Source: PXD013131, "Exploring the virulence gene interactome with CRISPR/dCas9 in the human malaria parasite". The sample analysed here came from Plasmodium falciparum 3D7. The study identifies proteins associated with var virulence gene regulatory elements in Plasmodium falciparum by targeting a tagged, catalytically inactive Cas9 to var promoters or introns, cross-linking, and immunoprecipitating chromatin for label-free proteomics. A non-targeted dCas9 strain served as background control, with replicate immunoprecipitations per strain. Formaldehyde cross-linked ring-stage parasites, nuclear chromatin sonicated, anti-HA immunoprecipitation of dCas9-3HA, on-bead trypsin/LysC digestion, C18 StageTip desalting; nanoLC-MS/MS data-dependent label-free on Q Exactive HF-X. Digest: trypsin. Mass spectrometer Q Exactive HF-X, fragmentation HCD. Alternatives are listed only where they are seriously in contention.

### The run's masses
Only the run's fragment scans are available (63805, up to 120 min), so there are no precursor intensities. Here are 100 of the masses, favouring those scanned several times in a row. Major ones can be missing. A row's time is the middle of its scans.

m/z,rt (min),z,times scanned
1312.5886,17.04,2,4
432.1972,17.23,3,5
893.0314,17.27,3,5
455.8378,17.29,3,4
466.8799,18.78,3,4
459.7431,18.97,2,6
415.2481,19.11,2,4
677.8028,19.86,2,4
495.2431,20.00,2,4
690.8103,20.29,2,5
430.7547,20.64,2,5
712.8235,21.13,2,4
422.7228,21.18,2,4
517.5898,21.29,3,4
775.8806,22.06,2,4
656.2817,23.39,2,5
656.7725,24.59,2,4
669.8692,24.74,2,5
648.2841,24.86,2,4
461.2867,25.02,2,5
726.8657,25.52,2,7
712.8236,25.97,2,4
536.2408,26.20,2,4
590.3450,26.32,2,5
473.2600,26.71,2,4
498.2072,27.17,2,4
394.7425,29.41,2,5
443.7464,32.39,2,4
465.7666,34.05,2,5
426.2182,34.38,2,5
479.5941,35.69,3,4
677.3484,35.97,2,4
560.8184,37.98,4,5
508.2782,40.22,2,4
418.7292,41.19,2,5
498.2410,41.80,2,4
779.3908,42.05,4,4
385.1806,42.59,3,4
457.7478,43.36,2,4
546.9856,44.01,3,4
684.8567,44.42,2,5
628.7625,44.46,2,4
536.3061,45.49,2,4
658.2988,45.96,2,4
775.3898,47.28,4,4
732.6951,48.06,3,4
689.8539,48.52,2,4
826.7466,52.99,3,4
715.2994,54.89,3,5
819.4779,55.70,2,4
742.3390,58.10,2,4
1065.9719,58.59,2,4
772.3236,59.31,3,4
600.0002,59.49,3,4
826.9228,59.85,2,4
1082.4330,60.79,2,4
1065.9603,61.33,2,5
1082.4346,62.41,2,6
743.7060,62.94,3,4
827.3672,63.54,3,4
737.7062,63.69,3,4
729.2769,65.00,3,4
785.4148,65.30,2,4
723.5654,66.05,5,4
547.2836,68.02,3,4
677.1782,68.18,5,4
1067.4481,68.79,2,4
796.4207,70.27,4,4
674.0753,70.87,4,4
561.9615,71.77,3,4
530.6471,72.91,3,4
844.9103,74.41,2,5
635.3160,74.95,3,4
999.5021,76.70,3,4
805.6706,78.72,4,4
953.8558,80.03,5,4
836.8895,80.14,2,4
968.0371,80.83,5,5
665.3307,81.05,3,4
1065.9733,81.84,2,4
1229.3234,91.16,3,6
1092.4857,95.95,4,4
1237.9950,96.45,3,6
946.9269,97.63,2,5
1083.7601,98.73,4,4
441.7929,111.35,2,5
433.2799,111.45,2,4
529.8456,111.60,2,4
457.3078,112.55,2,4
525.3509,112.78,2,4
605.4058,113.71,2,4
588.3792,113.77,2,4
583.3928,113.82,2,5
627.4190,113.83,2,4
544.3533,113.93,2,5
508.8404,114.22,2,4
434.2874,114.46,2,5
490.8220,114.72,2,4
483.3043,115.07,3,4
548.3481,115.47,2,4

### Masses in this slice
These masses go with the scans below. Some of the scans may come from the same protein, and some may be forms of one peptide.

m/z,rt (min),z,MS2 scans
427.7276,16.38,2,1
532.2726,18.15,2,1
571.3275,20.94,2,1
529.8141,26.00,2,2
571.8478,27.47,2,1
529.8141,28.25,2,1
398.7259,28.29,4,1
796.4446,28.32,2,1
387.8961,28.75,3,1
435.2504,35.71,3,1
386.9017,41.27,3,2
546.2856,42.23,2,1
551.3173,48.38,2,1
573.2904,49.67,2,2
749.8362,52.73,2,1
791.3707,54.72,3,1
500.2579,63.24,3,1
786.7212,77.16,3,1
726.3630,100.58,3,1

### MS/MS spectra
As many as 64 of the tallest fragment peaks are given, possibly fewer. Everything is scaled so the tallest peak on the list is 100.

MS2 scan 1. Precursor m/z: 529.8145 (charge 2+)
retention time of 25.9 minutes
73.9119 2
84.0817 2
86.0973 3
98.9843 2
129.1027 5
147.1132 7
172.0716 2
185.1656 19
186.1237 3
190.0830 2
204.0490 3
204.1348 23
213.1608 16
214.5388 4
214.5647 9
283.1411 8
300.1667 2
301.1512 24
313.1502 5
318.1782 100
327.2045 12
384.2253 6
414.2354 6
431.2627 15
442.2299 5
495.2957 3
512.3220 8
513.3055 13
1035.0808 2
Assignments: 84.0817 imm K-NH3; 86.0973 imm L/I; 129.1027 y1-H2O; 147.1132 y1; 186.1237 b2; 283.1411 b3-H2O; 301.1512 b3; 414.2354 b4; 495.2957 b5-H2O; 513.3055 b5
Proposed peptide: KGDIVQASLK
ID confidence: 0.85
Other contenders: none
Protein: Uncharacterized protein (PF3D7_1347600, C0H5H7)

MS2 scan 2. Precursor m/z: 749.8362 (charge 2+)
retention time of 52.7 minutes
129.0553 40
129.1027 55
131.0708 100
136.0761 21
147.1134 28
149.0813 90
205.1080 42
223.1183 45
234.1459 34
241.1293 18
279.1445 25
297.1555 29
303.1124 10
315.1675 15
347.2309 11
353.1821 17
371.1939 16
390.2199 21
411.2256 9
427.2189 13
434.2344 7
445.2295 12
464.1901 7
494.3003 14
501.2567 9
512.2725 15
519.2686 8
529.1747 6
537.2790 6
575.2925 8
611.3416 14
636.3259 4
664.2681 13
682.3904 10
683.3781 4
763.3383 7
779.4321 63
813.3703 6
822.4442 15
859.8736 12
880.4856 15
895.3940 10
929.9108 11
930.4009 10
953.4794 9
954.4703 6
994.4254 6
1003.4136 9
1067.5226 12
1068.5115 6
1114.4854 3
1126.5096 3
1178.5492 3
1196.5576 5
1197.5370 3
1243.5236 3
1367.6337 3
Assignments: 129.1027 y1-H2O; 147.1134 y1; 234.1459 y2; 303.1124 b3; 347.2309 y3; 494.3003 y4; 529.1747 b5-NH3; 822.4442 y7; 953.4794 y8; 1067.5226 y9; 1178.5492 y10-H2O; 1196.5576 y10; 1367.6337 y12
Proposed peptide: MGNENMNDVFISK
ID confidence: 0.99
Other contenders: none
Protein: Protein DOP1 homolog PFC0245c (PFC0245c, O97239)

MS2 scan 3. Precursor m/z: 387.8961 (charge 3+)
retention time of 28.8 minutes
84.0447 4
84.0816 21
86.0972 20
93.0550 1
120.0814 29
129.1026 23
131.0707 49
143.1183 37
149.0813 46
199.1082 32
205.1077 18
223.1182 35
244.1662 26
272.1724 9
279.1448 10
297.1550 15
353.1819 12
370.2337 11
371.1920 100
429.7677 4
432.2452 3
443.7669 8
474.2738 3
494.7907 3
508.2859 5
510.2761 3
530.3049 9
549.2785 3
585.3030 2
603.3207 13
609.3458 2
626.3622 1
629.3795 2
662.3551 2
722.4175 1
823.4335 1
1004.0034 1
Assignments: 84.0447 imm E-H2O; 84.0816 imm K-NH3; 86.0972 imm L/I; 120.0814 imm F; 129.1026 y1-H2O; 370.2337 b6 2+; 443.7669 b7 2+; 508.2859 b8 2+; 609.3458 b5-NH3; 626.3622 b5; 722.4175 b6-NH3
Proposed peptide: KRVNQIFEK
ID confidence: 0.90
Other contenders: none
Protein: non-specific serine/threonine protein kinase (PF3D7_1247500, Q8I4V7)

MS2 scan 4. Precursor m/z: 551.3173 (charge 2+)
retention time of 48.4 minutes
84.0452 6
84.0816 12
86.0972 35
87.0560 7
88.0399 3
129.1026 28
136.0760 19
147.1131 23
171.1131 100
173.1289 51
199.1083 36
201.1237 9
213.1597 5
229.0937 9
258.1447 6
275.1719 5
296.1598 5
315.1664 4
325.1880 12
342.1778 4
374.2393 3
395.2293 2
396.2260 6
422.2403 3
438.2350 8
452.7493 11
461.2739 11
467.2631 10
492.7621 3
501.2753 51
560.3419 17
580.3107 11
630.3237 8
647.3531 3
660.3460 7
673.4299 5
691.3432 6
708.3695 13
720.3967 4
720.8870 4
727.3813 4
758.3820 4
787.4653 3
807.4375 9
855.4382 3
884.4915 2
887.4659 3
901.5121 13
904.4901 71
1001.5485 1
Assignments: 84.0816 imm K-NH3; 86.0972 imm L/I; 87.0560 imm N; 129.1026 y1-H2O; 147.1131 y1; 173.1289 a2; 201.1237 b2; 315.1664 b3; 342.1778 int(INN); 374.2393 y3; 461.2739 y4; 560.3419 y5; 673.4299 y6; 787.4653 y7; 884.4915 y8-NH3; 901.5121 y8
Proposed peptide: SINNIVSNLK
ID confidence: 0.99
Other contenders: none
Protein: histidine--tRNA ligase (PF3D7_1445100, Q8IL22)

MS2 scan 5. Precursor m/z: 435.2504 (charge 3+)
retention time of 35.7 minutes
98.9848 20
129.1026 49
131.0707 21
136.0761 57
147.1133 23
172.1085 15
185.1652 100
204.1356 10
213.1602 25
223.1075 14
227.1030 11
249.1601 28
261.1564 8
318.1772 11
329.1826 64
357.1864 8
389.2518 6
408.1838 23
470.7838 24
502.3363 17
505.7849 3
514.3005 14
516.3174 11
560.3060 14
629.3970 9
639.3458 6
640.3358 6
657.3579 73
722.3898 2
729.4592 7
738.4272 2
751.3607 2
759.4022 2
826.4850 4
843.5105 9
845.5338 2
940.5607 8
Assignments: 129.1026 y1-H2O; 136.0761 imm Y; 147.1133 y1; 249.1601 a2; 389.2518 y3; 470.7838 y8 2+; 502.3363 y4; 505.7849 y9-NH3 2+; 514.3005 y9 2+; 729.4592 y6; 826.4850 y7-NH3; 843.5105 y7; 940.5607 y8
Proposed peptide: IYSPNNILNKK
ID confidence: 0.99
Other contenders: none
Protein: Protein DOP1 homolog PFC0245c (PFC0245c, O97239)

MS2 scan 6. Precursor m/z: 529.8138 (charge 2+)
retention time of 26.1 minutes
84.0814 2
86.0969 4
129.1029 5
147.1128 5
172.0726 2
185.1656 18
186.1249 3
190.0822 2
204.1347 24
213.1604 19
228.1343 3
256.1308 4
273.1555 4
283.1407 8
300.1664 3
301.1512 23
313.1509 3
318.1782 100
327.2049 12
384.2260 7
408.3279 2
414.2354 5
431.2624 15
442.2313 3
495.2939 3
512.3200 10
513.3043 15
Same precursor as scan 1 and at about the same time. Shared peaks include scan 1's b2, b3, b4, b5 and y1.
Assignments: 84.0814 imm K-NH3; 86.0969 imm L/I; 129.1029 y1-H2O; 147.1128 y1; 186.1249 b2; 273.1555 a3; 283.1407 b3-H2O; 301.1512 b3; 414.2354 b4; 495.2939 b5-H2O; 513.3043 b5
Proposed peptide: KGDIVQASLK
ID confidence: 0.85
Other contenders: none
Protein: Uncharacterized protein (PF3D7_1347600, C0H5H7)

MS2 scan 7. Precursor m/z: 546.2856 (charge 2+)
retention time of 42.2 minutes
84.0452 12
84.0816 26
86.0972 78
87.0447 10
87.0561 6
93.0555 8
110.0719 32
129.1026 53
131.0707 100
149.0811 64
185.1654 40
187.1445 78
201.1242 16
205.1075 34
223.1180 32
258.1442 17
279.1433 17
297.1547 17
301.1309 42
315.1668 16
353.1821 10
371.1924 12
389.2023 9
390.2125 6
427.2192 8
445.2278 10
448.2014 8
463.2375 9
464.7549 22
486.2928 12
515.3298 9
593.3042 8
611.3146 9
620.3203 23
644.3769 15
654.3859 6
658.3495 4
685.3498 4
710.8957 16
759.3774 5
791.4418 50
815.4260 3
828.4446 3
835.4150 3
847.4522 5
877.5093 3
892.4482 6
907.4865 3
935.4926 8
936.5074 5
Assignments: 84.0452 imm E-H2O; 86.0972 imm L/I; 87.0561 imm N; 110.0719 imm H; 301.1309 b2; 448.2014 b3; 464.7549 y7 2+; 515.3298 y4; 644.3769 y5; 791.4418 y6
Proposed peptide: YHFEIINR
ID confidence: 0.65
Other contenders: none
Protein: Protein DOP1 homolog PFC0245c (PFC0245c, O97239), if the peptide is right

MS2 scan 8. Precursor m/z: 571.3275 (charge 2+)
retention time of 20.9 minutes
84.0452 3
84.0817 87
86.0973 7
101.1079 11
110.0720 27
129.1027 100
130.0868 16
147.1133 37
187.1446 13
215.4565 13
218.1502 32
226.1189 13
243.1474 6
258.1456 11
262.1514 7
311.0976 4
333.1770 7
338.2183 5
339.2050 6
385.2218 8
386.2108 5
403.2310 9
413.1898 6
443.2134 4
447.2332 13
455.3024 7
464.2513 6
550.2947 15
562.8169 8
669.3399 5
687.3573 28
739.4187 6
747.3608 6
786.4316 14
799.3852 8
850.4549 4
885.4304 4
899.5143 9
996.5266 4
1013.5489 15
Assignments: 84.0452 imm Q-NH3; 84.0817 imm K-NH3; 86.0973 imm L/I; 101.1079 a1; 110.0720 imm H; 129.1027 y1-H2O; 130.0868 y1-NH3; 147.1133 y1; 226.1189 b2-NH3; 243.1474 b2; 258.1456 y2-NH3; 338.2183 b3-H2O; 339.2050 b3-NH3; 385.2218 y3-H2O; 386.2108 y3-NH3; 403.2310 y3; 455.3024 b4; 550.2947 y4; 562.8169 precursor-NH3 2+; 687.3573 y5; 739.4187 b6; 786.4316 y6; 850.4549 b7-NH3; 899.5143 y7; 996.5266 y8-NH3; 1013.5489 y8
Proposed peptide: KNLVHFQQK
ID confidence: 0.99
Other contenders: none
Protein: 60S ribosomal protein L24, putative (PF3D7_1309100, Q8IEM3)

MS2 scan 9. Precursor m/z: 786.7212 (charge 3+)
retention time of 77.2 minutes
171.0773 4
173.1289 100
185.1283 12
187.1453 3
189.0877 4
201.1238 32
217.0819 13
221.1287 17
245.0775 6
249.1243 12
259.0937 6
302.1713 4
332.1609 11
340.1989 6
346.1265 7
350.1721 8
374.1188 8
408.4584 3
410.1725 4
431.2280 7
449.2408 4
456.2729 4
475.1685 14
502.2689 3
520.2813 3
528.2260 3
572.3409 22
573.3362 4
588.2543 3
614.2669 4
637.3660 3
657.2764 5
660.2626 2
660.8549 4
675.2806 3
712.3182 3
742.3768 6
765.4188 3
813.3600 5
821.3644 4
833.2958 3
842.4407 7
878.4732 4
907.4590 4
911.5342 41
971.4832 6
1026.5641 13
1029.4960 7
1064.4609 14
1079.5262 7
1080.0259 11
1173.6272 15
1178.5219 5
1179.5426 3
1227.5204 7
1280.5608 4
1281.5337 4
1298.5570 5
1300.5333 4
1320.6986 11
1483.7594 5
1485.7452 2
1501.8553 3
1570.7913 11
Assignments: 173.1289 a2; 189.0877 int(TD-CO); 201.1238 b2; 217.0819 int(TD); 245.0775 int(DE); 259.0937 int(EE); 302.1713 b3; 340.1989 int(PNK); 346.1265 int(TDE); 374.1188 int(DEE); 410.1725 int(FFD); 456.2729 y8 2+; 475.1685 int(TDEE); 528.2260 b5-H2O; 572.3409 y5; 637.3660 int(PNKPSL); 657.2764 b6-H2O; 660.8549 y11 2+; 675.2806 b6; 742.3768 y12 2+; 842.4407 y14 2+; 911.5342 y8; 971.4832 y16 2+; 1026.5641 y9; 1079.5262 y18 2+; 1080.0259 y18 2+ isotope; 1173.6272 y10; 1320.6986 y11; 1483.7594 y12; 1570.7913 y13
Proposed peptide: SLTDEEISYFFDPNKPSLQK
ID confidence: 0.99
Other contenders: none
Protein: tryptophan--tRNA ligase (PF3D7_1336900, Q8IDW3)

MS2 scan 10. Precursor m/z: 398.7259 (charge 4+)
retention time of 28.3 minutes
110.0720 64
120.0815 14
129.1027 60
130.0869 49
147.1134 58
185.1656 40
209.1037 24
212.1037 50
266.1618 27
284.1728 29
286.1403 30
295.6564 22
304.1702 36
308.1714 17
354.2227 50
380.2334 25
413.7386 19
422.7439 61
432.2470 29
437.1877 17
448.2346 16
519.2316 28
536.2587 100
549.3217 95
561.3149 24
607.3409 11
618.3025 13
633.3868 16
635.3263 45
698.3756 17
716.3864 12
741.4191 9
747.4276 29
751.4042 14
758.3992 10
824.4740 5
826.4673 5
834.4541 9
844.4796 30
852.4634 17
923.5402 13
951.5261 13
Assignments: 110.0720 imm H; 129.1027 y1-H2O; 130.0869 y1-NH3; 147.1134 y1; 209.1037 int(AH); 212.1037 int(PN); 266.1618 y2-H2O; 284.1728 y2; 308.1714 b3; 380.2334 y3-NH3; 422.7439 y7 2+; 437.1877 int(AHNN); 448.2346 int(PNVH); 519.2316 b5-NH3; 536.2587 b5; 561.3149 int(PNVHL); 618.3025 b6-NH3; 633.3868 y5; 635.3263 b6; 698.3756 int(PNVHLH); 747.4276 y6; 844.4796 y7
Proposed peptide: VAHNNVLPNVHLHK
ID confidence: 0.99
Other contenders: none
Protein: 60S ribosomal protein L13 (PF3D7_0814000, Q8IAX6)

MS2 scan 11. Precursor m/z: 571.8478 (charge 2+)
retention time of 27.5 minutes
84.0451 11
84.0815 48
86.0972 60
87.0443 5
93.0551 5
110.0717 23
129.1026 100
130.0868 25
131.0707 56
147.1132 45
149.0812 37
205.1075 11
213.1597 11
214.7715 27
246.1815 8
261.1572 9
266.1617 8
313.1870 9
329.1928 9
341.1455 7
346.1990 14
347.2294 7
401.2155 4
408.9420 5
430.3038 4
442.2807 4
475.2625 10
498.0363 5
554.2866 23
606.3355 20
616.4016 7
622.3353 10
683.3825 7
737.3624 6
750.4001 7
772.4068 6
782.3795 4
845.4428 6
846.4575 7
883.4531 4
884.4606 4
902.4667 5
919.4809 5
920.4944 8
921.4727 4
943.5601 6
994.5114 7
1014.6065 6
Assignments: 84.0815 imm K-NH3; 86.0972 imm L/I; 129.1026 y1-H2O; 130.0868 y1-NH3; 147.1132 y1; 246.1815 y2; 347.2294 y3; 616.4016 y6; 683.3825 b7; 943.5601 y9; 1014.6065 y10
Proposed peptide: KANNVGVITVK
ID confidence: 0.95
Other contenders: none
Protein: tryptophan--tRNA ligase (PF3D7_1336900, Q8IDW3)

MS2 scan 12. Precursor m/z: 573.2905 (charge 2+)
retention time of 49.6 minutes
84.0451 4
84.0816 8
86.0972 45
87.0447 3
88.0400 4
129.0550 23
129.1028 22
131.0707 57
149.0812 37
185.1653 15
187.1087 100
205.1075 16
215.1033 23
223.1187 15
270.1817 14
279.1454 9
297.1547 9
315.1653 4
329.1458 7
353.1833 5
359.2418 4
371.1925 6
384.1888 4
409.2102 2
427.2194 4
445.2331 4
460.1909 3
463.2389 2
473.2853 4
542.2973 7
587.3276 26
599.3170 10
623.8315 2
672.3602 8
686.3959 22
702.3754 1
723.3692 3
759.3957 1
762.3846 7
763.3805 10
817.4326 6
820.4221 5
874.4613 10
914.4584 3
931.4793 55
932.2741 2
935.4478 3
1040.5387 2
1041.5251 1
Assignments: 86.0972 imm L/I; 88.0400 a1; 187.1087 a2; 215.1033 b2; 329.1458 b4; 359.2418 y3; 460.1909 b5; 473.2853 y4; 587.3276 y5; 686.3959 y6; 817.4326 y7; 874.4613 y8; 914.4584 y9-NH3; 931.4793 y9
Proposed peptide: DVGGMVNNAIR
ID confidence: 0.99
Other contenders: none
Protein: Protein DOP1 homolog PFC0245c (PFC0245c, O97239)
Apparently also in the isolation window: GVLLYGPPGSGK (2+, m/z 572.82): 270.1817 b3; 542.2973 y6; 599.3170 y7; 762.3846 y8

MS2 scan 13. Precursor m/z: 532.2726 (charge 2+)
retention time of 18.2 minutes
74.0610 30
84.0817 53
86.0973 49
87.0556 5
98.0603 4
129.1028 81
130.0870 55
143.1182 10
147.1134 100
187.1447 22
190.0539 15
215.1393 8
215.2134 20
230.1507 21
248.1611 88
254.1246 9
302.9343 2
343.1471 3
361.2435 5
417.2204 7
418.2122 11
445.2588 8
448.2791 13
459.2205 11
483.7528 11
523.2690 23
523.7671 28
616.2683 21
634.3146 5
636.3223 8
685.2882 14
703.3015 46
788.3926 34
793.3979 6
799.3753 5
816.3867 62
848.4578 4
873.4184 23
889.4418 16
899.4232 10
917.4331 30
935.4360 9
Assignments: 74.0610 imm T; 84.0817 imm K-NH3; 86.0973 imm L/I; 87.0556 a1; 129.1028 y1-H2O; 130.0870 y1-NH3; 147.1134 y1; 187.1447 int(LT-CO); 215.1393 int(LT); 230.1507 y2-H2O; 248.1611 y2; 254.1246 b2-NH3; 343.1471 b6-H2O 2+; 361.2435 y3; 448.2791 y4; 459.2205 b8 2+; 523.2690 precursor-H2O 2+; 523.7671 precursor-H2O 2+ isotope; 616.2683 b5; 685.2882 b6-H2O; 703.3015 b6; 788.3926 a7; 793.3979 y7; 816.3867 b7; 889.4418 a8; 899.4232 b8-H2O; 917.4331 b8
Proposed peptide: NRSEESLTK
ID confidence: 0.99
Other contenders: none
Protein: 60S ribosomal protein L13 (PF3D7_0814000, Q8IAX6)

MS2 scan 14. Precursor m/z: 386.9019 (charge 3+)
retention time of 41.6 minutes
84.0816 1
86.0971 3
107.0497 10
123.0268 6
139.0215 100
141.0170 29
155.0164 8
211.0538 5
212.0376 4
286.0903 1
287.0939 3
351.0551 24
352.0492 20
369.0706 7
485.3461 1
Assignments: 84.0816 imm K-NH3; 86.0971 imm L/I; 485.3461 y4
Proposed peptide: NSLVM[+15.9949]IPLKK
ID confidence: 0.60
Other contenders: none
Protein: 60S ribosomal protein L13 (PF3D7_0814000, Q8IAX6), if the peptide is right

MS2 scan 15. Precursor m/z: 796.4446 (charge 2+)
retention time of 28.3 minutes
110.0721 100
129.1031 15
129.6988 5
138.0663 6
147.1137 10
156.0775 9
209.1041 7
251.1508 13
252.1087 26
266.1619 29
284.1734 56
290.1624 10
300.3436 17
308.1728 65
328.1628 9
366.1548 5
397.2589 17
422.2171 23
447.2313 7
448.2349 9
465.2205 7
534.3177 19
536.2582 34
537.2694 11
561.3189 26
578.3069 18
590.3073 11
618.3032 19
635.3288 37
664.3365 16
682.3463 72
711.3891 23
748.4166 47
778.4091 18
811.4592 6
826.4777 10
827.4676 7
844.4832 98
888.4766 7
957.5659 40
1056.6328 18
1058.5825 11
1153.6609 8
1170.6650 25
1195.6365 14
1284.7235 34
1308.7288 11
Same neutral mass as scan 10, at another charge and at about the same time. Shared peaks include that scan's b3, b5, b6, y1, y2 and y7.
Assignments: 110.0721 imm H; 129.1031 y1-H2O; 147.1137 y1; 209.1041 int(AH); 251.1508 int(HL); 252.1087 int(HN); 266.1619 y2-H2O; 284.1734 y2; 290.1624 b3-H2O; 308.1728 b3; 328.1628 int(NNV); 366.1548 int(HNN); 397.2589 y3; 422.2171 b4; 448.2349 int(PNVH); 465.2205 int(HNNV); 534.3177 y4; 536.2582 b5; 561.3189 int(PNVHL); 618.3032 b6-NH3; 635.3288 b6; 711.3891 y12 2+; 748.4166 b7; 827.4676 b8-H2O; 844.4832 y7; 957.5659 y8; 1056.6328 y9; 1058.5825 b10; 1153.6609 y10-NH3; 1170.6650 y10; 1195.6365 b11; 1284.7235 y11; 1308.7288 b12
Proposed peptide: VAHNNVLPNVHLHK
ID confidence: 0.99
Other contenders: none
Protein: 60S ribosomal protein L13 (PF3D7_0814000, Q8IAX6)

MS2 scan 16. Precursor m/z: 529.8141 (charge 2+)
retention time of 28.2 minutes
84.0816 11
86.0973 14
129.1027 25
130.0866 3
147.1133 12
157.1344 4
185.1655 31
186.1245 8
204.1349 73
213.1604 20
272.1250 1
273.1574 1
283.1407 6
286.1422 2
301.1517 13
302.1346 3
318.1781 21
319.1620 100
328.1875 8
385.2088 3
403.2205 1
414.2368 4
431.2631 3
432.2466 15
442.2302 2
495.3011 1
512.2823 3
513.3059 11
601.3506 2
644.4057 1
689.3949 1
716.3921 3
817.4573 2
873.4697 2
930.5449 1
Same precursor as scan 6, but 2 min later. The peaks in common include scan 6's b2, b3, b4, b5 and y1.
Assignments: 84.0816 imm K-NH3; 86.0973 imm L/I; 129.1027 y1-H2O; 130.0866 y1-NH3; 147.1133 y1; 186.1245 b2; 273.1574 a3; 283.1407 b3-H2O; 301.1517 b3; 414.2368 b4; 513.3059 b5
Proposed peptide: KGDIVQASLK
ID confidence: 0.90
Other contenders: none
Protein: Uncharacterized protein (PF3D7_1347600, C0H5H7)

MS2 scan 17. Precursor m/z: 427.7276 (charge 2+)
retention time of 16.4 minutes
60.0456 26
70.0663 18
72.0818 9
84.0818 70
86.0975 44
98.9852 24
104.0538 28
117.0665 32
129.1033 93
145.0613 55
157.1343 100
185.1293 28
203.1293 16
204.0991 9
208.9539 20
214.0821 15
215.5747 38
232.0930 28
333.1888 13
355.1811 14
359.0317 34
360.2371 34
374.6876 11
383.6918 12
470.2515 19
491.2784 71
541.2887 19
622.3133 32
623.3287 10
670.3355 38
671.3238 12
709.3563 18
Assignments: 60.0456 imm S; 86.0975 imm L/I; 157.1343 a2; 185.1293 b2; 333.1888 y3; 383.6918 y7-NH3 2+; 470.2515 y4; 541.2887 y5; 670.3355 y6
Proposed peptide: AIEAHASR
ID confidence: 0.80
Other contenders: none
Protein: rRNA (Cytosine-C(5))-methyltransferase, putative (PF3D7_1129400, Q8II69), if the peptide is right
Apparently also in the isolation window: SGSMMGRK (2+, m/z 427.20): 145.0613 b2; 232.0930 b3; 360.2371 y3; 491.2784 y4; 709.3563 y6

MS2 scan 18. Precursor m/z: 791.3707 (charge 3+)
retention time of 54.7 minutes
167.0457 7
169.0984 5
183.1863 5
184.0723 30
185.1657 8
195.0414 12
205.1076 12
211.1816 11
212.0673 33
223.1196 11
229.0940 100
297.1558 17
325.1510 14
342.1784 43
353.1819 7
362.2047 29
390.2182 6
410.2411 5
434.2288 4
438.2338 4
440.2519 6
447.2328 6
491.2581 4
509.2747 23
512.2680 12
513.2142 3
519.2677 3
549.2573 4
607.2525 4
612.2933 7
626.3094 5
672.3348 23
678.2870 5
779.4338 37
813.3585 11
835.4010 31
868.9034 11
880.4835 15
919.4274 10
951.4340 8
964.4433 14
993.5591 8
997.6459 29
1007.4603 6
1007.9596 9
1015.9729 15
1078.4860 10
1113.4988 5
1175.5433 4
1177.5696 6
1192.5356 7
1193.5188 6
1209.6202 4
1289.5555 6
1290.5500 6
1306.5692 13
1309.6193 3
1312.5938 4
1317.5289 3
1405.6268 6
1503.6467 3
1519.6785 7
Assignments: 212.0673 b2-NH3; 229.0940 b2; 325.1510 b3-NH3; 342.1784 b3; 362.2047 y3; 438.2338 b4-NH3; 491.2581 y4-H2O; 509.2747 y4; 672.3348 y5; 835.4010 y6; 964.4433 y7; 1007.4603 y16-NH3 2+; 1007.9596 y16-NH3 2+ isotope; 1015.9729 y16 2+; 1078.4860 y8; 1113.4988 b18 2+; 1192.5356 y9; 1289.5555 y10-NH3; 1290.5500 y10-NH3 isotope; 1306.5692 y10; 1405.6268 y11; 1519.6785 y12
Proposed peptide: NNILFNHNVNNNEYYFSQK
ID confidence: 0.99
Other contenders: none
Protein: Protein DOP1 homolog PFC0245c (PFC0245c, O97239)

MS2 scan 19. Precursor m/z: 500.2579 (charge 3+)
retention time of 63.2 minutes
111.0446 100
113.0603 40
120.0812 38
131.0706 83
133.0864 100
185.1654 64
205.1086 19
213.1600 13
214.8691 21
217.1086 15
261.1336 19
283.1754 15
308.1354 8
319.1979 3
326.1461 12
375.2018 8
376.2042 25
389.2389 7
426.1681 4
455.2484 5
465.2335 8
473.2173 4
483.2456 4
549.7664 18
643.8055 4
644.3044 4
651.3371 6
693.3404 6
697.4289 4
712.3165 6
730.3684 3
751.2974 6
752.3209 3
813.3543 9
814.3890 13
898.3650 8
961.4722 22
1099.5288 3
Assignments: 120.0812 imm F; 185.1654 a2; 213.1600 b2; 308.1354 int(TSH-H2O); 326.1461 int(TSH); 389.2389 y3; 426.1681 int(FYD); 473.2173 int(TSHF); 549.7664 y8 2+; 643.8055 y10 2+; 644.3044 y10 2+ isotope; 651.3371 y5; 693.3404 y11 2+; 961.4722 y7
Proposed peptide: LVTSHFYDFLEK
ID confidence: 0.99
Other contenders: none
Protein: histidine--tRNA ligase (PF3D7_1445100, Q8IL22)

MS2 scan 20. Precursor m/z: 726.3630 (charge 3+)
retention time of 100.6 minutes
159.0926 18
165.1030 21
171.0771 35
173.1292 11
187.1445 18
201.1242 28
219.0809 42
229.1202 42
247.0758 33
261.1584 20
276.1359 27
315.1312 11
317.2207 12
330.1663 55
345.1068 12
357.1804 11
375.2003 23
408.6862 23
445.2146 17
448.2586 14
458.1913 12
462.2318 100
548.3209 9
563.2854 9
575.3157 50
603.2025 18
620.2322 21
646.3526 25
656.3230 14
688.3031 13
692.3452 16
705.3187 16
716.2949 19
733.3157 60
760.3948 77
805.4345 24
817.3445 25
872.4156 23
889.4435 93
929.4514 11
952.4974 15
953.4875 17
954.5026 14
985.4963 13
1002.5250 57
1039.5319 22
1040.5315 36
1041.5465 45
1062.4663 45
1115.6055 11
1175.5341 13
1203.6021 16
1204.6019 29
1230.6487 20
Assignments: 173.1292 int(LS-CO); 201.1242 int(LS); 229.1202 int(ID); 261.1584 y2; 276.1359 b2; 315.1312 int(ENA); 330.1663 int(TID); 345.1068 int(DDN); 357.1804 int(IEN); 375.2003 y3; 458.1913 int(DDNI); 462.2318 y4; 575.3157 y5; 603.2025 b5-NH3; 620.2322 b5; 646.3526 y6; 705.3187 a6; 716.2949 b6-NH3; 733.3157 b6; 760.3948 y7; 817.3445 b7-NH3; 872.4156 y8-NH3; 889.4435 y8; 985.4963 y9-NH3; 1002.5250 y9; 1062.4663 b9; 1115.6055 y10; 1230.6487 y11
Proposed peptide: FQDDNITIDIIENALSNNK
ID confidence: 0.99
Other contenders: none
Protein: Protein DOP1 homolog PFC0245c (PFC0245c, O97239)

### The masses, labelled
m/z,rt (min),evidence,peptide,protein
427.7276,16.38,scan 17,AIEAHASR (uncertain),"rRNA (Cytosine-C(5))-methyltransferase, putative (Q8II69), if the peptide is right"
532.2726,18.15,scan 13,NRSEESLTK,60S ribosomal protein L13 (Q8IAX6)
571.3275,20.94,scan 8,KNLVHFQQK,"60S ribosomal protein L24, putative (Q8IEM3)"
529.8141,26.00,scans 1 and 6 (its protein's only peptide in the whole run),KGDIVQASLK,Uncharacterized protein (C0H5H7) (rests on one peptide)
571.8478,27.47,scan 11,KANNVGVITVK,tryptophan--tRNA ligase (Q8IDW3)
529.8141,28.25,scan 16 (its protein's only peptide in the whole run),KGDIVQASLK,Uncharacterized protein (C0H5H7) (rests on one peptide)
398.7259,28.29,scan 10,VAHNNVLPNVHLHK,60S ribosomal protein L13 (Q8IAX6)
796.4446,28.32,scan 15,VAHNNVLPNVHLHK,60S ribosomal protein L13 (Q8IAX6)
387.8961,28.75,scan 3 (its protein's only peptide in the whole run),KRVNQIFEK,non-specific serine/threonine protein kinase (Q8I4V7) (rests on one peptide)
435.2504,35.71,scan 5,IYSPNNILNKK,PFC0245c
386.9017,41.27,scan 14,NSLVM[+15.9949]IPLKK (uncertain),"60S ribosomal protein L13 (Q8IAX6), if the peptide is right"
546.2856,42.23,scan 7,YHFEIINR (uncertain),"PFC0245c, if the peptide is right"
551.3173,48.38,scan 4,SINNIVSNLK,histidine--tRNA ligase (Q8IL22)
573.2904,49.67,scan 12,DVGGMVNNAIR,PFC0245c
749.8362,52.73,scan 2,MGNENMNDVFISK,PFC0245c
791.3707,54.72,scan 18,NNILFNHNVNNNEYYFSQK,PFC0245c
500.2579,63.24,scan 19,LVTSHFYDFLEK,histidine--tRNA ligase (Q8IL22)
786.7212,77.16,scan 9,SLTDEEISYFFDPNKPSLQK,tryptophan--tRNA ligase (Q8IDW3)
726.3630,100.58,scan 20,FQDDNITIDIIENALSNNK,PFC0245c

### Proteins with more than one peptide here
- Scans 2, 5, 12, 18 and 20: 5 peptides of Protein DOP1 homolog PFC0245c (PFC0245c, O97239). These scans cover residues 515-527, 2031-2049, 2472-2490, 3413-3423 and 3603-3613 of its 3933 residues. Scan 7 may belong here too.
- Scans 4 and 19: 2 peptides of histidine--tRNA ligase (PF3D7_1445100, Q8IL22). These scans cover residues 262-271 and 561-572 of its 1132 residues.
- Scans 9 and 11: 2 peptides of tryptophan--tRNA ligase (PF3D7_1336900, Q8IDW3). These scans cover residues 38-48 and 609-628 of its 632 residues.
- Scans 10, 13 and 15: 2 peptides of 60S ribosomal protein L13 (PF3D7_0814000, Q8IAX6). These scans cover residues 2-15 and 102-110 of its 215 residues. Scan 14 may belong here too.